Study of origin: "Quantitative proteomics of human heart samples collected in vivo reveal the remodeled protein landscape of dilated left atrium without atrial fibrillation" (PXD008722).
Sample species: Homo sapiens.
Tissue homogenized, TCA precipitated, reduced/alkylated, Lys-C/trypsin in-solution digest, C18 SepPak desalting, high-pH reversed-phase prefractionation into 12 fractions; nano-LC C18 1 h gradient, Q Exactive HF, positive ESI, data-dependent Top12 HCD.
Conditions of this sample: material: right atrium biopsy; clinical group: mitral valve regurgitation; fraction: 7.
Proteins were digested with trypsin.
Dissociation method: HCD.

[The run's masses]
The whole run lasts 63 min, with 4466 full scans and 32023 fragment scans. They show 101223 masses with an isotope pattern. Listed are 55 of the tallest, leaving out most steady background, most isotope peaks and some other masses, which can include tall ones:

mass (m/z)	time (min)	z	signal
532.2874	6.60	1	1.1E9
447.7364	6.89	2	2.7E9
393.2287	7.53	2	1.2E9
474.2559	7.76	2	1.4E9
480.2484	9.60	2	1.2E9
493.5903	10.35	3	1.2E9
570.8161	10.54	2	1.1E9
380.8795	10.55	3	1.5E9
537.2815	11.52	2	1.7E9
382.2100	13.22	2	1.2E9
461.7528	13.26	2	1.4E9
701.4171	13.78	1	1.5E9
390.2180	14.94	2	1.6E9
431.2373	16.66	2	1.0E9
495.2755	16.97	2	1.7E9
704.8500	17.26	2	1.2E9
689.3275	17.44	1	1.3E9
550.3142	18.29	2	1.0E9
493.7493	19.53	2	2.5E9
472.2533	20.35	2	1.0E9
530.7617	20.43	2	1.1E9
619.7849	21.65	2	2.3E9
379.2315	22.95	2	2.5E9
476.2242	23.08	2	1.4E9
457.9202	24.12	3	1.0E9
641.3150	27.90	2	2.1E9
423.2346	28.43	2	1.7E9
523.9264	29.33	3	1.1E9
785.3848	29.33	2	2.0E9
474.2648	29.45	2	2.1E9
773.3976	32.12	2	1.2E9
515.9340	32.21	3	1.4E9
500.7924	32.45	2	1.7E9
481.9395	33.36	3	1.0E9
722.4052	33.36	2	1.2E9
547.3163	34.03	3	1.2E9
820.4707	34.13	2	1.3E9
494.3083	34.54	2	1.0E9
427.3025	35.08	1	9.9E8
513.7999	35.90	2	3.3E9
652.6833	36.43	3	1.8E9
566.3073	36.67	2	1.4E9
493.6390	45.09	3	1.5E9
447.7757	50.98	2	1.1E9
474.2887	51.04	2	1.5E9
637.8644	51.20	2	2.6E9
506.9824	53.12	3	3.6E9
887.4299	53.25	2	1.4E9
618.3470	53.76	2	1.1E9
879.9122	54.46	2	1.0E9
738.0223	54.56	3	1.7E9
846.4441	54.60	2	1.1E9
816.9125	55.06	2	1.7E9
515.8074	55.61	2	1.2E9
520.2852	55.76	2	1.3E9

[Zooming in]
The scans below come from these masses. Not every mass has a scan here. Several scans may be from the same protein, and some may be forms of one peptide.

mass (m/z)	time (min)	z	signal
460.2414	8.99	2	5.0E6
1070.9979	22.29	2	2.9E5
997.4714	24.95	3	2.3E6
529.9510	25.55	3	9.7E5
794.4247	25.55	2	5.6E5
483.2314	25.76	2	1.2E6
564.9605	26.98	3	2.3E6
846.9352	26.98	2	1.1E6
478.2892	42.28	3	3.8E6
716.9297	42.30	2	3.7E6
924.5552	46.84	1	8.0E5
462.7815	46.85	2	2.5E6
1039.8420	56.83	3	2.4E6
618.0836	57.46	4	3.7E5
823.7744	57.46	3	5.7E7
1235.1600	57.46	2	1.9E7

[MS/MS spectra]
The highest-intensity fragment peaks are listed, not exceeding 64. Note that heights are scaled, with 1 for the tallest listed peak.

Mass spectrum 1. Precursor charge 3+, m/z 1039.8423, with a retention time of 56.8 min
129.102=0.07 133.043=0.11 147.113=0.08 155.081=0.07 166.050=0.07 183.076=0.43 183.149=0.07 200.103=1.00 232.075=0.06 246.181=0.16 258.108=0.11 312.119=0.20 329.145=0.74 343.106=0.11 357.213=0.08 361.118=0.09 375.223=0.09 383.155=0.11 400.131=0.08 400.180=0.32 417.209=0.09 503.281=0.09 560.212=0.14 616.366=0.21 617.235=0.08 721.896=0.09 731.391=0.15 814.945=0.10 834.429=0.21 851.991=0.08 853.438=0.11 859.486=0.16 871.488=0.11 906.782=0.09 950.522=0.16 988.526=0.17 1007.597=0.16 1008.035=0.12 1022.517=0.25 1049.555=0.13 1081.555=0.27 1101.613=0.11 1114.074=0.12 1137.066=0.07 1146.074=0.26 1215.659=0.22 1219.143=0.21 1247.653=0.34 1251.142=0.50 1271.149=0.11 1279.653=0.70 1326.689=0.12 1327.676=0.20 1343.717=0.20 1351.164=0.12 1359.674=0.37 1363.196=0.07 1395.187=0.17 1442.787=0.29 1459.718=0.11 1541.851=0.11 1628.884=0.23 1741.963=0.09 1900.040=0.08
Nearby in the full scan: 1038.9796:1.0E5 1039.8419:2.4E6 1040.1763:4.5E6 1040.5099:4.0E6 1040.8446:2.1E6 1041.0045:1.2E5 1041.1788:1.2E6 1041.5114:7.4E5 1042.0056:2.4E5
Call: AQEAC(+57.02)GPLEM(+15.99)DSALSVVQNLEKDLQEVK
P(correct): 0.99
Other possibilities: n/a
Peak identities: 200.103 b2, 329.145 b3, 1279.653 y23^2, 1251.142 y22^2, 183.076 b2-NH3, 1359.674 y24^2, 1247.653 y23-CH4SO^2, 400.180 b4, 1442.787 y12, 1081.555 y19^2, 1146.074 y20^2, 1628.884 y14, 1215.659 y10, 616.366 y5, 1219.143 y22-CH4SO^2, 1327.676 y24-CH4SO^2, 1343.717 y11, 312.119 b3-NH3, 988.526 y8, 1395.187 y25^2, 246.181 y2, 859.486 y7, 950.522 y17^2, 731.391 y6, 560.212 b5, 1049.555 y19-CH4SO^2, 1351.164 y24-NH3^2, 1008.035 y18^2, 1326.689 y11-NH3, 1114.074 y20-CH4SO^2, 133.043 imm C(cam), 258.108 int QE, 383.155 b4-NH3, 1271.149 y23-NH3^2, 343.106 int EAC(+57.02)-H2O, 871.488 y15^2, 1459.718 y26^2, 1541.851 y13, 1101.613 y9, 814.945 y14^2, 361.118 int EAC(+57.02), 503.281 y4, 375.223 y3, 721.896 y12^2, 1741.963 y15, 617.235 b6, 357.213 y3-H2O, 1900.040 y17, 147.113 y1, 155.081 int GP, 1363.196 y25-CH4SO^2, 1137.066 y20-H2O^2, 129.102 y1-H2O, 232.075 int AC(+57.02)

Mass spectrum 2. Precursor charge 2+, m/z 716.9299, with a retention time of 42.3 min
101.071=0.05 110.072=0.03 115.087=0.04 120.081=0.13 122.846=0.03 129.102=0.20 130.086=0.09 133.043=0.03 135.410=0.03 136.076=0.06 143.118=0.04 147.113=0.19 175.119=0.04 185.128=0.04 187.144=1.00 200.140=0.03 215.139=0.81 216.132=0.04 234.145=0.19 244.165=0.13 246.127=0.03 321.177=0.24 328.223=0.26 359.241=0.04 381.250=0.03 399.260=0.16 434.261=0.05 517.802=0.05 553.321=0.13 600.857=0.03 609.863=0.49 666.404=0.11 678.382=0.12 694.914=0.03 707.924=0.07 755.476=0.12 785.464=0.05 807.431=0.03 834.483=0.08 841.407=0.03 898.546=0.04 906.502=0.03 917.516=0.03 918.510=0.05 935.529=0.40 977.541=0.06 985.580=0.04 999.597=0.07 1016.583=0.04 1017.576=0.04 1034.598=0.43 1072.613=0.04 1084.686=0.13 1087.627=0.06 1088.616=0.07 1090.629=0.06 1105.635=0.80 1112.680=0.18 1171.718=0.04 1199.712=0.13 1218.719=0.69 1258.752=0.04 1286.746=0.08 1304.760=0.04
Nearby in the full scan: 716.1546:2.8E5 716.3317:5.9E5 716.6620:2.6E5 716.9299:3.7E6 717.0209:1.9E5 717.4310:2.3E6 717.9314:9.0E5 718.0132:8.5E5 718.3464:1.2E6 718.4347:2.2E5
Call: TLLAVTRPFISSK
P(correct): 0.50
Other possibilities: TILAVTRPFISSK (0.50)
Peak identities (best match): 187.144 a2, 215.139 b2, 1105.635 y10, 1218.719 y11, 609.863 y11^2, 1034.598 y9, 935.529 y8, 328.223 b3, 321.177 y3, 129.102 y1-H2O, 234.145 y2, 147.113 y1, 1112.680 b10, 399.260 b4, 1199.712 b11, 1084.686 a10, 120.081 imm F, 553.321 y10^2, 755.476 b7, 678.382 y6, 666.404 y12^2, 130.086 y1-NH3, 1286.746 b12, 834.483 y7, 999.597 b9, 707.924 precursor-H2O^2, 1088.616 y10-NH3, 1087.627 y10-H2O, 918.510 y8-NH3, 434.261 y4, 517.802 y9^2, 185.128 int LA, 216.132 y2-H2O, 1017.576 y9-NH3, 1016.583 y9-H2O, 1171.718 a11, 1258.752 a12, 600.857 y11-H2O^2, 381.250 b4-H2O, 917.516 y8-H2O

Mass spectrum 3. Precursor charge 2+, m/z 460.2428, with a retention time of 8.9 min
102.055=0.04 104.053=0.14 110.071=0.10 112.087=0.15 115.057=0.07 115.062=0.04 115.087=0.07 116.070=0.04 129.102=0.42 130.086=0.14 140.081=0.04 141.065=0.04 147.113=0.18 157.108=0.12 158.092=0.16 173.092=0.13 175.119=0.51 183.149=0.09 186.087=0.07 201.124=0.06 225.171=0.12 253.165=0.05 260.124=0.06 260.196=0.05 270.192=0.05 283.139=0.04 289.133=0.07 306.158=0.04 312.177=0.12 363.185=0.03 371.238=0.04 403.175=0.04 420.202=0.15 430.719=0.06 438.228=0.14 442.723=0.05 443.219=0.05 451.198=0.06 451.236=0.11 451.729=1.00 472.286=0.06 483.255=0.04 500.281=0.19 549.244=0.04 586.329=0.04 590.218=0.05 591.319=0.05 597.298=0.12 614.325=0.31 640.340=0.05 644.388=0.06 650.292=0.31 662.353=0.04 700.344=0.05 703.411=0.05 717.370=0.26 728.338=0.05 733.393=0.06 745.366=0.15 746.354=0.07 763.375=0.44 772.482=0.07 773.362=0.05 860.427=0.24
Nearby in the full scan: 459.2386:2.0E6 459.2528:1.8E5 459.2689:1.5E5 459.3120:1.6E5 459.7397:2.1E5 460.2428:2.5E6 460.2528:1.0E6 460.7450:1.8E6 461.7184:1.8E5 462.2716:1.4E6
Call: RLTENMR
P(correct): 0.99
Other possibilities: n/a
Peak identities: 451.729 precursor-NH3^2, 175.119 y1, 763.375 y6, 650.292 y5, 614.325 b5, 717.370 a6, 500.281 b4, 158.092 y1-NH3, 745.366 b6, 112.087 imm R-NH3, 420.202 y3, 104.053 imm M, 597.298 b5-NH3, 157.108 y1-H2O, 451.236 precursor-H2O^2, 289.133 y2-NH3, 746.354 y6-NH3, 472.286 a4, 253.165 b2-NH3, 728.338 b6-NH3, 270.192 b2, 403.175 y3-NH3, 483.255 b4-NH3, 549.244 y4, 371.238 b3, 306.158 y2, 586.329 a5, 102.055 imm E

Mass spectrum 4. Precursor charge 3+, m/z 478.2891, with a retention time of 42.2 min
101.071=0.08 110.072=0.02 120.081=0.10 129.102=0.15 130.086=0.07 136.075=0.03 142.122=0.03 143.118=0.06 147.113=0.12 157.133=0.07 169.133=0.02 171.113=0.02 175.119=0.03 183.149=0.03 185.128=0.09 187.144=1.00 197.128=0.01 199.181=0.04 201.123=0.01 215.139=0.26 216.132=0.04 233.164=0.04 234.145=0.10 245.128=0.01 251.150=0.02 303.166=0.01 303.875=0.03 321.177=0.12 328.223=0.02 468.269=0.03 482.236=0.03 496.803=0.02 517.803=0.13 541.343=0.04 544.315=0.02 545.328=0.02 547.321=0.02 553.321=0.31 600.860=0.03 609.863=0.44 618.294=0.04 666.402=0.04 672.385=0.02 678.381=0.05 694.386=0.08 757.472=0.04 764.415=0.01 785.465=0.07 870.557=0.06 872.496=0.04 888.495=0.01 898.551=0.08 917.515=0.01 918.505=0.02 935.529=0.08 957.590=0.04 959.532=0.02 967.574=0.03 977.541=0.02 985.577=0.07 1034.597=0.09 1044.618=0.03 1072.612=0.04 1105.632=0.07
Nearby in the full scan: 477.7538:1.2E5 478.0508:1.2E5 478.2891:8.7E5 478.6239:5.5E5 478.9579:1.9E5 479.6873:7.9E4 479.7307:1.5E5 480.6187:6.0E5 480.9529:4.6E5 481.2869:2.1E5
Call: TLLAVTRPFISSK
P(correct): 0.50
Other possibilities: TILAVTRPFISSK (0.50)
Peak identities (best match): 187.144 a2, 609.863 y11^2, 553.321 y10^2, 215.139 b2, 129.102 y1-H2O, 517.803 y9^2, 147.113 y1, 321.177 y3, 234.145 y2, 120.081 imm F, 185.128 int LA, 1034.597 y9, 935.529 y8, 130.086 y1-NH3, 1105.632 y10, 157.133 int LA-CO, 143.118 int AV-CO, 678.381 y6, 666.402 y12^2, 216.132 y2-H2O, 468.269 y8^2, 600.860 y11-H2O^2, 328.223 b3, 918.505 y8-NH3, 171.113 int AV, 544.315 y10-H2O^2, 201.123 int VT, 245.128 int PF, 303.166 y3-H2O, 917.515 y8-H2O, 197.128 b2-H2O

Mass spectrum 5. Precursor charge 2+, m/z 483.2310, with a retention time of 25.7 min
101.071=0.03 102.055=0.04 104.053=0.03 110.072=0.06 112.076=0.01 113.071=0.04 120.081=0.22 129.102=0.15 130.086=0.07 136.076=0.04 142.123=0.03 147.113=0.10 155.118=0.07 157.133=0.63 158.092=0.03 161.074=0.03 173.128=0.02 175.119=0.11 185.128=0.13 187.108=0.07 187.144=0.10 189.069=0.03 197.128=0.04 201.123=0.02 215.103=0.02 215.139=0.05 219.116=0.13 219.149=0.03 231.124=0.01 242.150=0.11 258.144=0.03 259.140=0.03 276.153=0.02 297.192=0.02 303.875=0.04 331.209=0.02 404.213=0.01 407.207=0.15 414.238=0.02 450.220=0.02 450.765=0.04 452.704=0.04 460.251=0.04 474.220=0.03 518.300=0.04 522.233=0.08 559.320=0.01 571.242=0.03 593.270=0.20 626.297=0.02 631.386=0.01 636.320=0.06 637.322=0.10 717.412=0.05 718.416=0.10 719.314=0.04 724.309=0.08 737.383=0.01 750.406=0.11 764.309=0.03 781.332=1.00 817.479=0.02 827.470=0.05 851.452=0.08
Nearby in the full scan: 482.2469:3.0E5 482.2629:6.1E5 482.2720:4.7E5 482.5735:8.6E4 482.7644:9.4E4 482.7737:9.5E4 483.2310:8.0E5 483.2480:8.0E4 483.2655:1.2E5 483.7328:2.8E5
Call: AIGMADMTR
P(correct): 0.99
Other possibilities: n/a
Peak identities: 781.332 y7, 157.133 a2, 593.270 y5, 407.207 y3, 185.128 b2, 242.150 b3, 175.119 y1, 724.309 y6, 522.233 y4, 474.220 precursor-H2O^2, 189.069 int GM, 161.074 int GM-CO, 104.053 imm M, 764.309 y7-NH3, 259.140 y2-NH3, 158.092 y1-NH3

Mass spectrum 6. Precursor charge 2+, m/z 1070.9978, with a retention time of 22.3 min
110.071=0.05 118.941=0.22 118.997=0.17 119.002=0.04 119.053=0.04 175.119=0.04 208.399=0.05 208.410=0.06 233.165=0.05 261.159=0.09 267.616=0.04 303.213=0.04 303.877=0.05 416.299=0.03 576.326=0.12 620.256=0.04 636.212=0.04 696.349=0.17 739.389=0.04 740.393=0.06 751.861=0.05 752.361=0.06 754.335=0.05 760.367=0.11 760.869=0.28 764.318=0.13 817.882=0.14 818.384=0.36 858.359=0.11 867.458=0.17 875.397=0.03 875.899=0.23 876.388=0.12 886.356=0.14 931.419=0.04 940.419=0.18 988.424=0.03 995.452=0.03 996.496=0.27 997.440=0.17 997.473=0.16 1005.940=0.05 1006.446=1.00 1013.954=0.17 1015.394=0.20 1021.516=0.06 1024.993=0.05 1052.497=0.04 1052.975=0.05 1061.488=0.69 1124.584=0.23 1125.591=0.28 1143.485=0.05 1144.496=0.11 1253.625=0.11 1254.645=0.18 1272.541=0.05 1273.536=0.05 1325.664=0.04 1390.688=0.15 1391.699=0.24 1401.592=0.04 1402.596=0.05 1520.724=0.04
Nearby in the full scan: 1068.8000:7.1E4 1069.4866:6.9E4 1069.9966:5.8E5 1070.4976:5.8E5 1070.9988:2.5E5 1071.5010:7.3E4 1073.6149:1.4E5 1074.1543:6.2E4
Call: LFEDDEHEKEQYC(+57.02)IRK at M+2
P(correct): 0.99
Other possibilities: n/a
Peak identities: 1061.488 precursor-NH3^2, 818.384 y12^2 13C, 760.869 y11^2 13C, 1125.591 y8 13C, 996.496 y7, 1391.699 y10 13C, 1124.584 y8, 875.899 y13^2 13C, 1015.394 b8, 867.458 y6, 1390.688 y10, 886.356 b7, 817.882 y12^2, 576.326 y4, 858.359 a7, 1144.496 b9 13C, 760.367 y11^2, 1253.625 y9, 261.159 b2, 740.393 y5 13C, 752.361 y11-NH3^2 13C, 751.861 y11-NH3^2, 233.165 a2, 1273.536 b10 13C, 1272.541 b10, 1143.485 b9, 110.071 imm H, 739.389 y5, 303.213 y2, 620.256 b5, 875.397 y13^2, 988.424 b15-NH3^2, 416.299 y3

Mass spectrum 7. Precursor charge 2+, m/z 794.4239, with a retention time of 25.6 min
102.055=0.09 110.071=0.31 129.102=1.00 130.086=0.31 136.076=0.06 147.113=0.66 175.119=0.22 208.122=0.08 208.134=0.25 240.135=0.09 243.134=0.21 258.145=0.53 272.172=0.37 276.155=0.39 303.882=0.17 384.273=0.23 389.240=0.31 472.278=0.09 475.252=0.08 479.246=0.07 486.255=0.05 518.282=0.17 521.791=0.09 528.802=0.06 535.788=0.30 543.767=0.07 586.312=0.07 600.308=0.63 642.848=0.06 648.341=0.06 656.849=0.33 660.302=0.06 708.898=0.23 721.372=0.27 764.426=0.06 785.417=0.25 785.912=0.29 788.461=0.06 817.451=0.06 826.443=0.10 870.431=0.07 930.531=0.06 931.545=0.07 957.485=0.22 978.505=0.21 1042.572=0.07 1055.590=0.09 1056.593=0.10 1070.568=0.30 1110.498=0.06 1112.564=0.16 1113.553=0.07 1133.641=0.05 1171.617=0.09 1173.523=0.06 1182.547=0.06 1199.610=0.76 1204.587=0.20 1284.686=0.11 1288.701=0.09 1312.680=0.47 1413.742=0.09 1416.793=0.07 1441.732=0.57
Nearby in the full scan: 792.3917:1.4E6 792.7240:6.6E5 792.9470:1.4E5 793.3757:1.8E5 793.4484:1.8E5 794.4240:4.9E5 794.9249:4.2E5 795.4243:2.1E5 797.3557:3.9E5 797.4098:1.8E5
Call: KVRPSEEMLELEK
P(correct): 0.99
Other possibilities: n/a
Peak identities: 129.102 y1-H2O, 1199.610 b10, 147.113 y1, 600.308 b10^2, 1441.732 b12, 258.145 y2-H2O, 1312.680 b11, 276.155 y2, 656.849 b11^2, 389.240 y3, 130.086 y1-NH3, 535.788 b9^2, 1070.568 b9, 785.912 precursor-NH3^2, 721.372 b12^2, 785.417 precursor-H2O^2, 384.273 b3, 957.485 b8, 243.134 int LE, 1204.587 y10, 518.282 y4, 826.443 b7, 102.055 imm E, 1171.617 a10, 1413.742 a12, 479.246 b8^2, 1042.572 a9, 648.341 b11-NH3^2

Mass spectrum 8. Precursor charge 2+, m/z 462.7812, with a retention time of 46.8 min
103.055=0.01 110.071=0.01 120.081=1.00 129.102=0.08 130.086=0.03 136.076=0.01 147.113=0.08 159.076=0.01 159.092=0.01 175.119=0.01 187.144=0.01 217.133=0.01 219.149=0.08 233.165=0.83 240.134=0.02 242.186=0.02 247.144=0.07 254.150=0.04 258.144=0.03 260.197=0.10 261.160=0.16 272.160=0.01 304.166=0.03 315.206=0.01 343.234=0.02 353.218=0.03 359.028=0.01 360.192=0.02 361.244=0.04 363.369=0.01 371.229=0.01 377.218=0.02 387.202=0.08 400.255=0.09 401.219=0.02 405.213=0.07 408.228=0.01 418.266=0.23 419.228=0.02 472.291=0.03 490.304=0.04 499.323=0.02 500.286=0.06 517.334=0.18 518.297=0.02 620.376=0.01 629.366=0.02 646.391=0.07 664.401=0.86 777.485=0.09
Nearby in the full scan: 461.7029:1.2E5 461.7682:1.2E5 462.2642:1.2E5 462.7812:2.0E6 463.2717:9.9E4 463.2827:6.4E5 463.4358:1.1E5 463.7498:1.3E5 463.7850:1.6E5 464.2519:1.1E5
Call: FIFVGTLK
P(correct): 0.99
Other possibilities: n/a
Peak identities: 120.081 imm F, 664.401 y6, 233.165 a2, 418.266 y4, 517.334 y5, 261.160 b2, 260.197 y2, 400.255 y4-H2O, 777.485 y7, 129.102 y1-H2O, 147.113 y1, 219.149 int FV-CO, 405.213 int FVGT, 646.391 y6-H2O, 247.144 int FV, 361.244 y3, 254.150 int GTL-H2O, 258.144 int VGT, 130.086 y1-NH3, 304.166 int FVG, 499.323 y5-H2O, 240.134 int VGT-H2O, 242.186 y2-H2O, 343.234 y3-H2O, 408.228 b3, 272.160 int GTL, 371.229 int VGTL, 159.076 int GT

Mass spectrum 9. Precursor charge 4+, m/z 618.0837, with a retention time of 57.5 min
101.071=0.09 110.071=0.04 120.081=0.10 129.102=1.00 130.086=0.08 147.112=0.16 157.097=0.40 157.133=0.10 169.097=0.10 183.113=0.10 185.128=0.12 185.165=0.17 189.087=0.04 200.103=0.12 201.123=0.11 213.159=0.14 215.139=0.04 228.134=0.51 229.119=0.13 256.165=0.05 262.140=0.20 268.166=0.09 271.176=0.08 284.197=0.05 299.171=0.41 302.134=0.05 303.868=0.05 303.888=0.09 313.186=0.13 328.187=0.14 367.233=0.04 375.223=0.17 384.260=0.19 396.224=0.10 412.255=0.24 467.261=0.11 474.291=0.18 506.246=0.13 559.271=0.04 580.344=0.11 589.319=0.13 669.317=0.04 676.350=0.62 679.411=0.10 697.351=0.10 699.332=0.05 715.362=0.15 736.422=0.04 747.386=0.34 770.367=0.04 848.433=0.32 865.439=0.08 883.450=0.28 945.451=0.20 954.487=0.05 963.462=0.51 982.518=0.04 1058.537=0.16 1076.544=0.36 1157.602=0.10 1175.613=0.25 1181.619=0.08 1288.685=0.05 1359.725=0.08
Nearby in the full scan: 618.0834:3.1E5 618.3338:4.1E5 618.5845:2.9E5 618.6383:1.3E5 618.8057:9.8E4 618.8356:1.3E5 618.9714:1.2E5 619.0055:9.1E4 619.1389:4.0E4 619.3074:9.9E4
Call: GVAALTSDPAVQAIVLDTASDVLDK
P(correct): 0.99
Other possibilities: n/a
Peak identities: 129.102 a2, 676.350 y6, 228.134 b3, 963.462 y9, 299.171 b4, 157.097 b2, 1076.544 y10, 747.386 y7, 848.433 y8, 883.450 b10, 1175.613 y11, 412.255 b5, 945.451 y9-H2O, 262.140 y2, 384.260 a5, 474.291 y4, 185.165 int IV-CO, 375.223 y3, 147.112 y1, 1058.537 y10-H2O, 715.362 b8, 213.159 int IV, 328.187 int VLD, 229.119 int LD, 313.186 int QAI, 589.319 y5, 200.103 int QA, 185.128 int AL, 201.123 int LD-CO, 580.344 int PAVQAI, 467.261 int PAVQA, 169.097 int PA, 157.133 int AL-CO, 1157.602 y11-H2O, 396.224 int PAVQ, 697.351 b8-H2O, 101.071 imm Q, 268.166 int PAV, 1359.725 y13, 271.176 a4, 130.086 y1-NH3, 1181.619 b13, 865.439 b10-H2O, 1288.685 y12, 302.134 int SDV, 284.197 int AIV, 256.165 int AAL, 189.087 int TS, 215.139 int LT, 982.518 b11

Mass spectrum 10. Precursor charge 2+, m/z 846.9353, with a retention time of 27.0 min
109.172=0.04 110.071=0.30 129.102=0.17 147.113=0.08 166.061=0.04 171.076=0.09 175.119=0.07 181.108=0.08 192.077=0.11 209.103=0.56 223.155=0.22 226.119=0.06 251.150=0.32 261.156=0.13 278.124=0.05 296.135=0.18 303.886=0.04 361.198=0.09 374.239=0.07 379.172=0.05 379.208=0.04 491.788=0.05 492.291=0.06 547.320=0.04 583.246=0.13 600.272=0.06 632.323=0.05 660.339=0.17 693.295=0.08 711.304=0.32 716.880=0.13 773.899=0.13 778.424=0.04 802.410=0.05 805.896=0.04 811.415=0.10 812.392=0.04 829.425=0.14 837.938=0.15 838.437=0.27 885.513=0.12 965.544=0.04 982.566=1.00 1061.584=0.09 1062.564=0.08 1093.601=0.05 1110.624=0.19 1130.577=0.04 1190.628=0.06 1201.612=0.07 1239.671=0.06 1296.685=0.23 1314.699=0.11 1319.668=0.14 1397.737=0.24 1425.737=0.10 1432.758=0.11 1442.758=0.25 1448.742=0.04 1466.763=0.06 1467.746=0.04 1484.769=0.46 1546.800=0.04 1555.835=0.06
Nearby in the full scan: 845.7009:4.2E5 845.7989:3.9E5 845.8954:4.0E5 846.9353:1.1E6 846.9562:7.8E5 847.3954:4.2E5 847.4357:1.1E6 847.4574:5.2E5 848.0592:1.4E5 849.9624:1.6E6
Call: AHSTGEQPPQLSLATR
P(correct): 0.99
Other possibilities: n/a
Peak identities: 982.566 y9, 209.103 b2, 1484.769 y14, 711.304 b7, 110.071 imm H, 838.437 precursor-H2O^2 13C, 1397.737 y13, 1296.685 y12, 1110.624 y10, 296.135 b3, 837.938 precursor-H2O^2, 583.246 b6, 885.513 y8, 811.415 y15^2, 181.108 a2, 693.295 b7-H2O, 175.119 y1, 1239.671 y11, 226.119 int QP, 1466.763 y14-H2O, 802.410 y15-H2O^2, 379.172 b4-H2O, 278.124 b3-H2O, 1093.601 y10-NH3, 491.788 y9^2, 547.320 y5, 1467.746 y14-NH3, 965.544 y9-NH3

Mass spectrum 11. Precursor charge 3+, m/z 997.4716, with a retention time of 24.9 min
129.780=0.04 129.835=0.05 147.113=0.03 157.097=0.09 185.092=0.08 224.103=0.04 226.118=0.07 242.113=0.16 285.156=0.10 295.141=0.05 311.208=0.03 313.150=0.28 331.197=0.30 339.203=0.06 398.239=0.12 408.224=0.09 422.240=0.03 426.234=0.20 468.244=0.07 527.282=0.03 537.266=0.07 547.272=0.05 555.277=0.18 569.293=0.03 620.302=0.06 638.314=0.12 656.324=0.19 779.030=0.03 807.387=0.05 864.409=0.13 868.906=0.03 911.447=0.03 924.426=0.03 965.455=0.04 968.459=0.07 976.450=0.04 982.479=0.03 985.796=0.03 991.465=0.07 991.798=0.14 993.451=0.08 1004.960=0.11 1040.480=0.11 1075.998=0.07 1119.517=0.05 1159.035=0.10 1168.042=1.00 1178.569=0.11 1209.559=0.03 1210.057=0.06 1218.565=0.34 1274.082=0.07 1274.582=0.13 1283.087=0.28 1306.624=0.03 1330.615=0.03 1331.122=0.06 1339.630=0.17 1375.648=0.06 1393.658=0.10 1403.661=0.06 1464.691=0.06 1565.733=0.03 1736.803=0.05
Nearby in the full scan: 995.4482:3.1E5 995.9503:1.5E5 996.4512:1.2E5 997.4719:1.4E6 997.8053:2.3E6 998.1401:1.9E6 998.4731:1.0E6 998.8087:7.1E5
Call: SPGALETPSAAGSQGNTASQGKEGPYSEPSK
P(correct): 0.99
Other possibilities: n/a
Peak identities: 1168.042 y24^2, 1218.565 y25^2, 331.197 y3, 1283.087 y26^2, 313.150 b4, 426.234 b5, 656.324 b7, 555.277 b6, 1339.630 y27^2, 242.113 b3, 991.798 precursor-NH3^3, 864.409 y8, 1274.582 y26-NH3^2, 638.314 b7-H2O, 398.239 a5, 1178.569 y11, 1004.960 y20^2, 1040.480 y21^2, 285.156 a4, 1159.035 y24-H2O^2, 1393.658 y13, 157.097 a2, 408.224 b5-H2O, 993.451 y9, 185.092 b2, 537.266 b6-H2O, 1075.998 y22^2, 968.459 y30^3, 1274.082 y26-H2O^2, 468.244 int PGALE, 226.118 int PGA, 991.465 precursor-H2O^3, 1210.057 y25-NH3^2, 1403.661 y29^2, 1464.691 y14, 1331.122 y27-NH3^2, 339.203 int PGAL, 1375.648 y13-H2O, 1119.517 y23^2, 295.141 b4-H2O, 807.387 y7, 547.272 y5, 1736.803 y17, 976.450 y19^2, 224.103 b3-H2O, 147.113 y1, 1209.559 y25-H2O^2, 1565.733 y15, 527.282 a6, 982.479 b11, 924.426 y18-NH3^2, 868.906 y17^2, 1330.615 b28^2, 569.293 int PGALET, 911.447 b10, 1306.624 y12

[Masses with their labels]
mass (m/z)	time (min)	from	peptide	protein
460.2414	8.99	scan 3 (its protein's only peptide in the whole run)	RLTENMR	GRAMD4 (rests on one peptide)
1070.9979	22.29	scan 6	LFEDDEHEKEQYC(+57.02)IRK at M+2	PALM2AKAP2
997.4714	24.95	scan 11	SPGALETPSAAGSQGNTASQGKEGPYSEPSK	PALM2AKAP2
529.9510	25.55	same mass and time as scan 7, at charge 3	KVRPSEEMLELEK	PALM2AKAP2
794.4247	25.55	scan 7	KVRPSEEMLELEK	PALM2AKAP2
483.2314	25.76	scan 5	AIGMADMTR	LPIN1 (or a close relative)
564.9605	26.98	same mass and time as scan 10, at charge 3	AHSTGEQPPQLSLATR	LPIN1
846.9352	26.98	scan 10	AHSTGEQPPQLSLATR	LPIN1
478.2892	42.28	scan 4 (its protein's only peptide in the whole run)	TLLAVTRPFISSK (I or L uncertain)	BNIP2 (or a close relative) (rests on one peptide)
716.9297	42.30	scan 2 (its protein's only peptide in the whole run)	TLLAVTRPFISSK (I or L uncertain)	BNIP2 (or a close relative) (rests on one peptide)
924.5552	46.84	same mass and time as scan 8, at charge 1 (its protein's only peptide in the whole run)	FIFVGTLK	OTUD7B (rests on one peptide)
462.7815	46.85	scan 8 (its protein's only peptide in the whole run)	FIFVGTLK	OTUD7B (rests on one peptide)
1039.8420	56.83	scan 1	AQEAC(+57.02)GPLEM(+15.99)DSALSVVQNLEKDLQEVK	TLN1
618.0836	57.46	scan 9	GVAALTSDPAVQAIVLDTASDVLDK	TLN1
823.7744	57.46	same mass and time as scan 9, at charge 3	GVAALTSDPAVQAIVLDTASDVLDK	TLN1
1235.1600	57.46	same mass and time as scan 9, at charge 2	GVAALTSDPAVQAIVLDTASDVLDK	TLN1

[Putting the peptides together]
- Scans 1 and 9: 2 peptides of Talin-1 (TLN1, Q9Y490). These scans cover residues 1041-1068 and 1137-1161 of its 2541 residues.
- Scans 5 and 10: 2 peptides of Phosphatidate phosphatase LPIN1 (LPIN1, Q14693). These scans cover residues 578-593 and 726-734 of its 890 residues. 1 of the peptides could also come from a close relative.
- Scans 6, 7 and 11: 3 peptides of PALM2-AKAP2 fusion protein (PALM2AKAP2, Q9Y2D5). These scans cover residues 424-451 and 624-654 of its 1103 residues.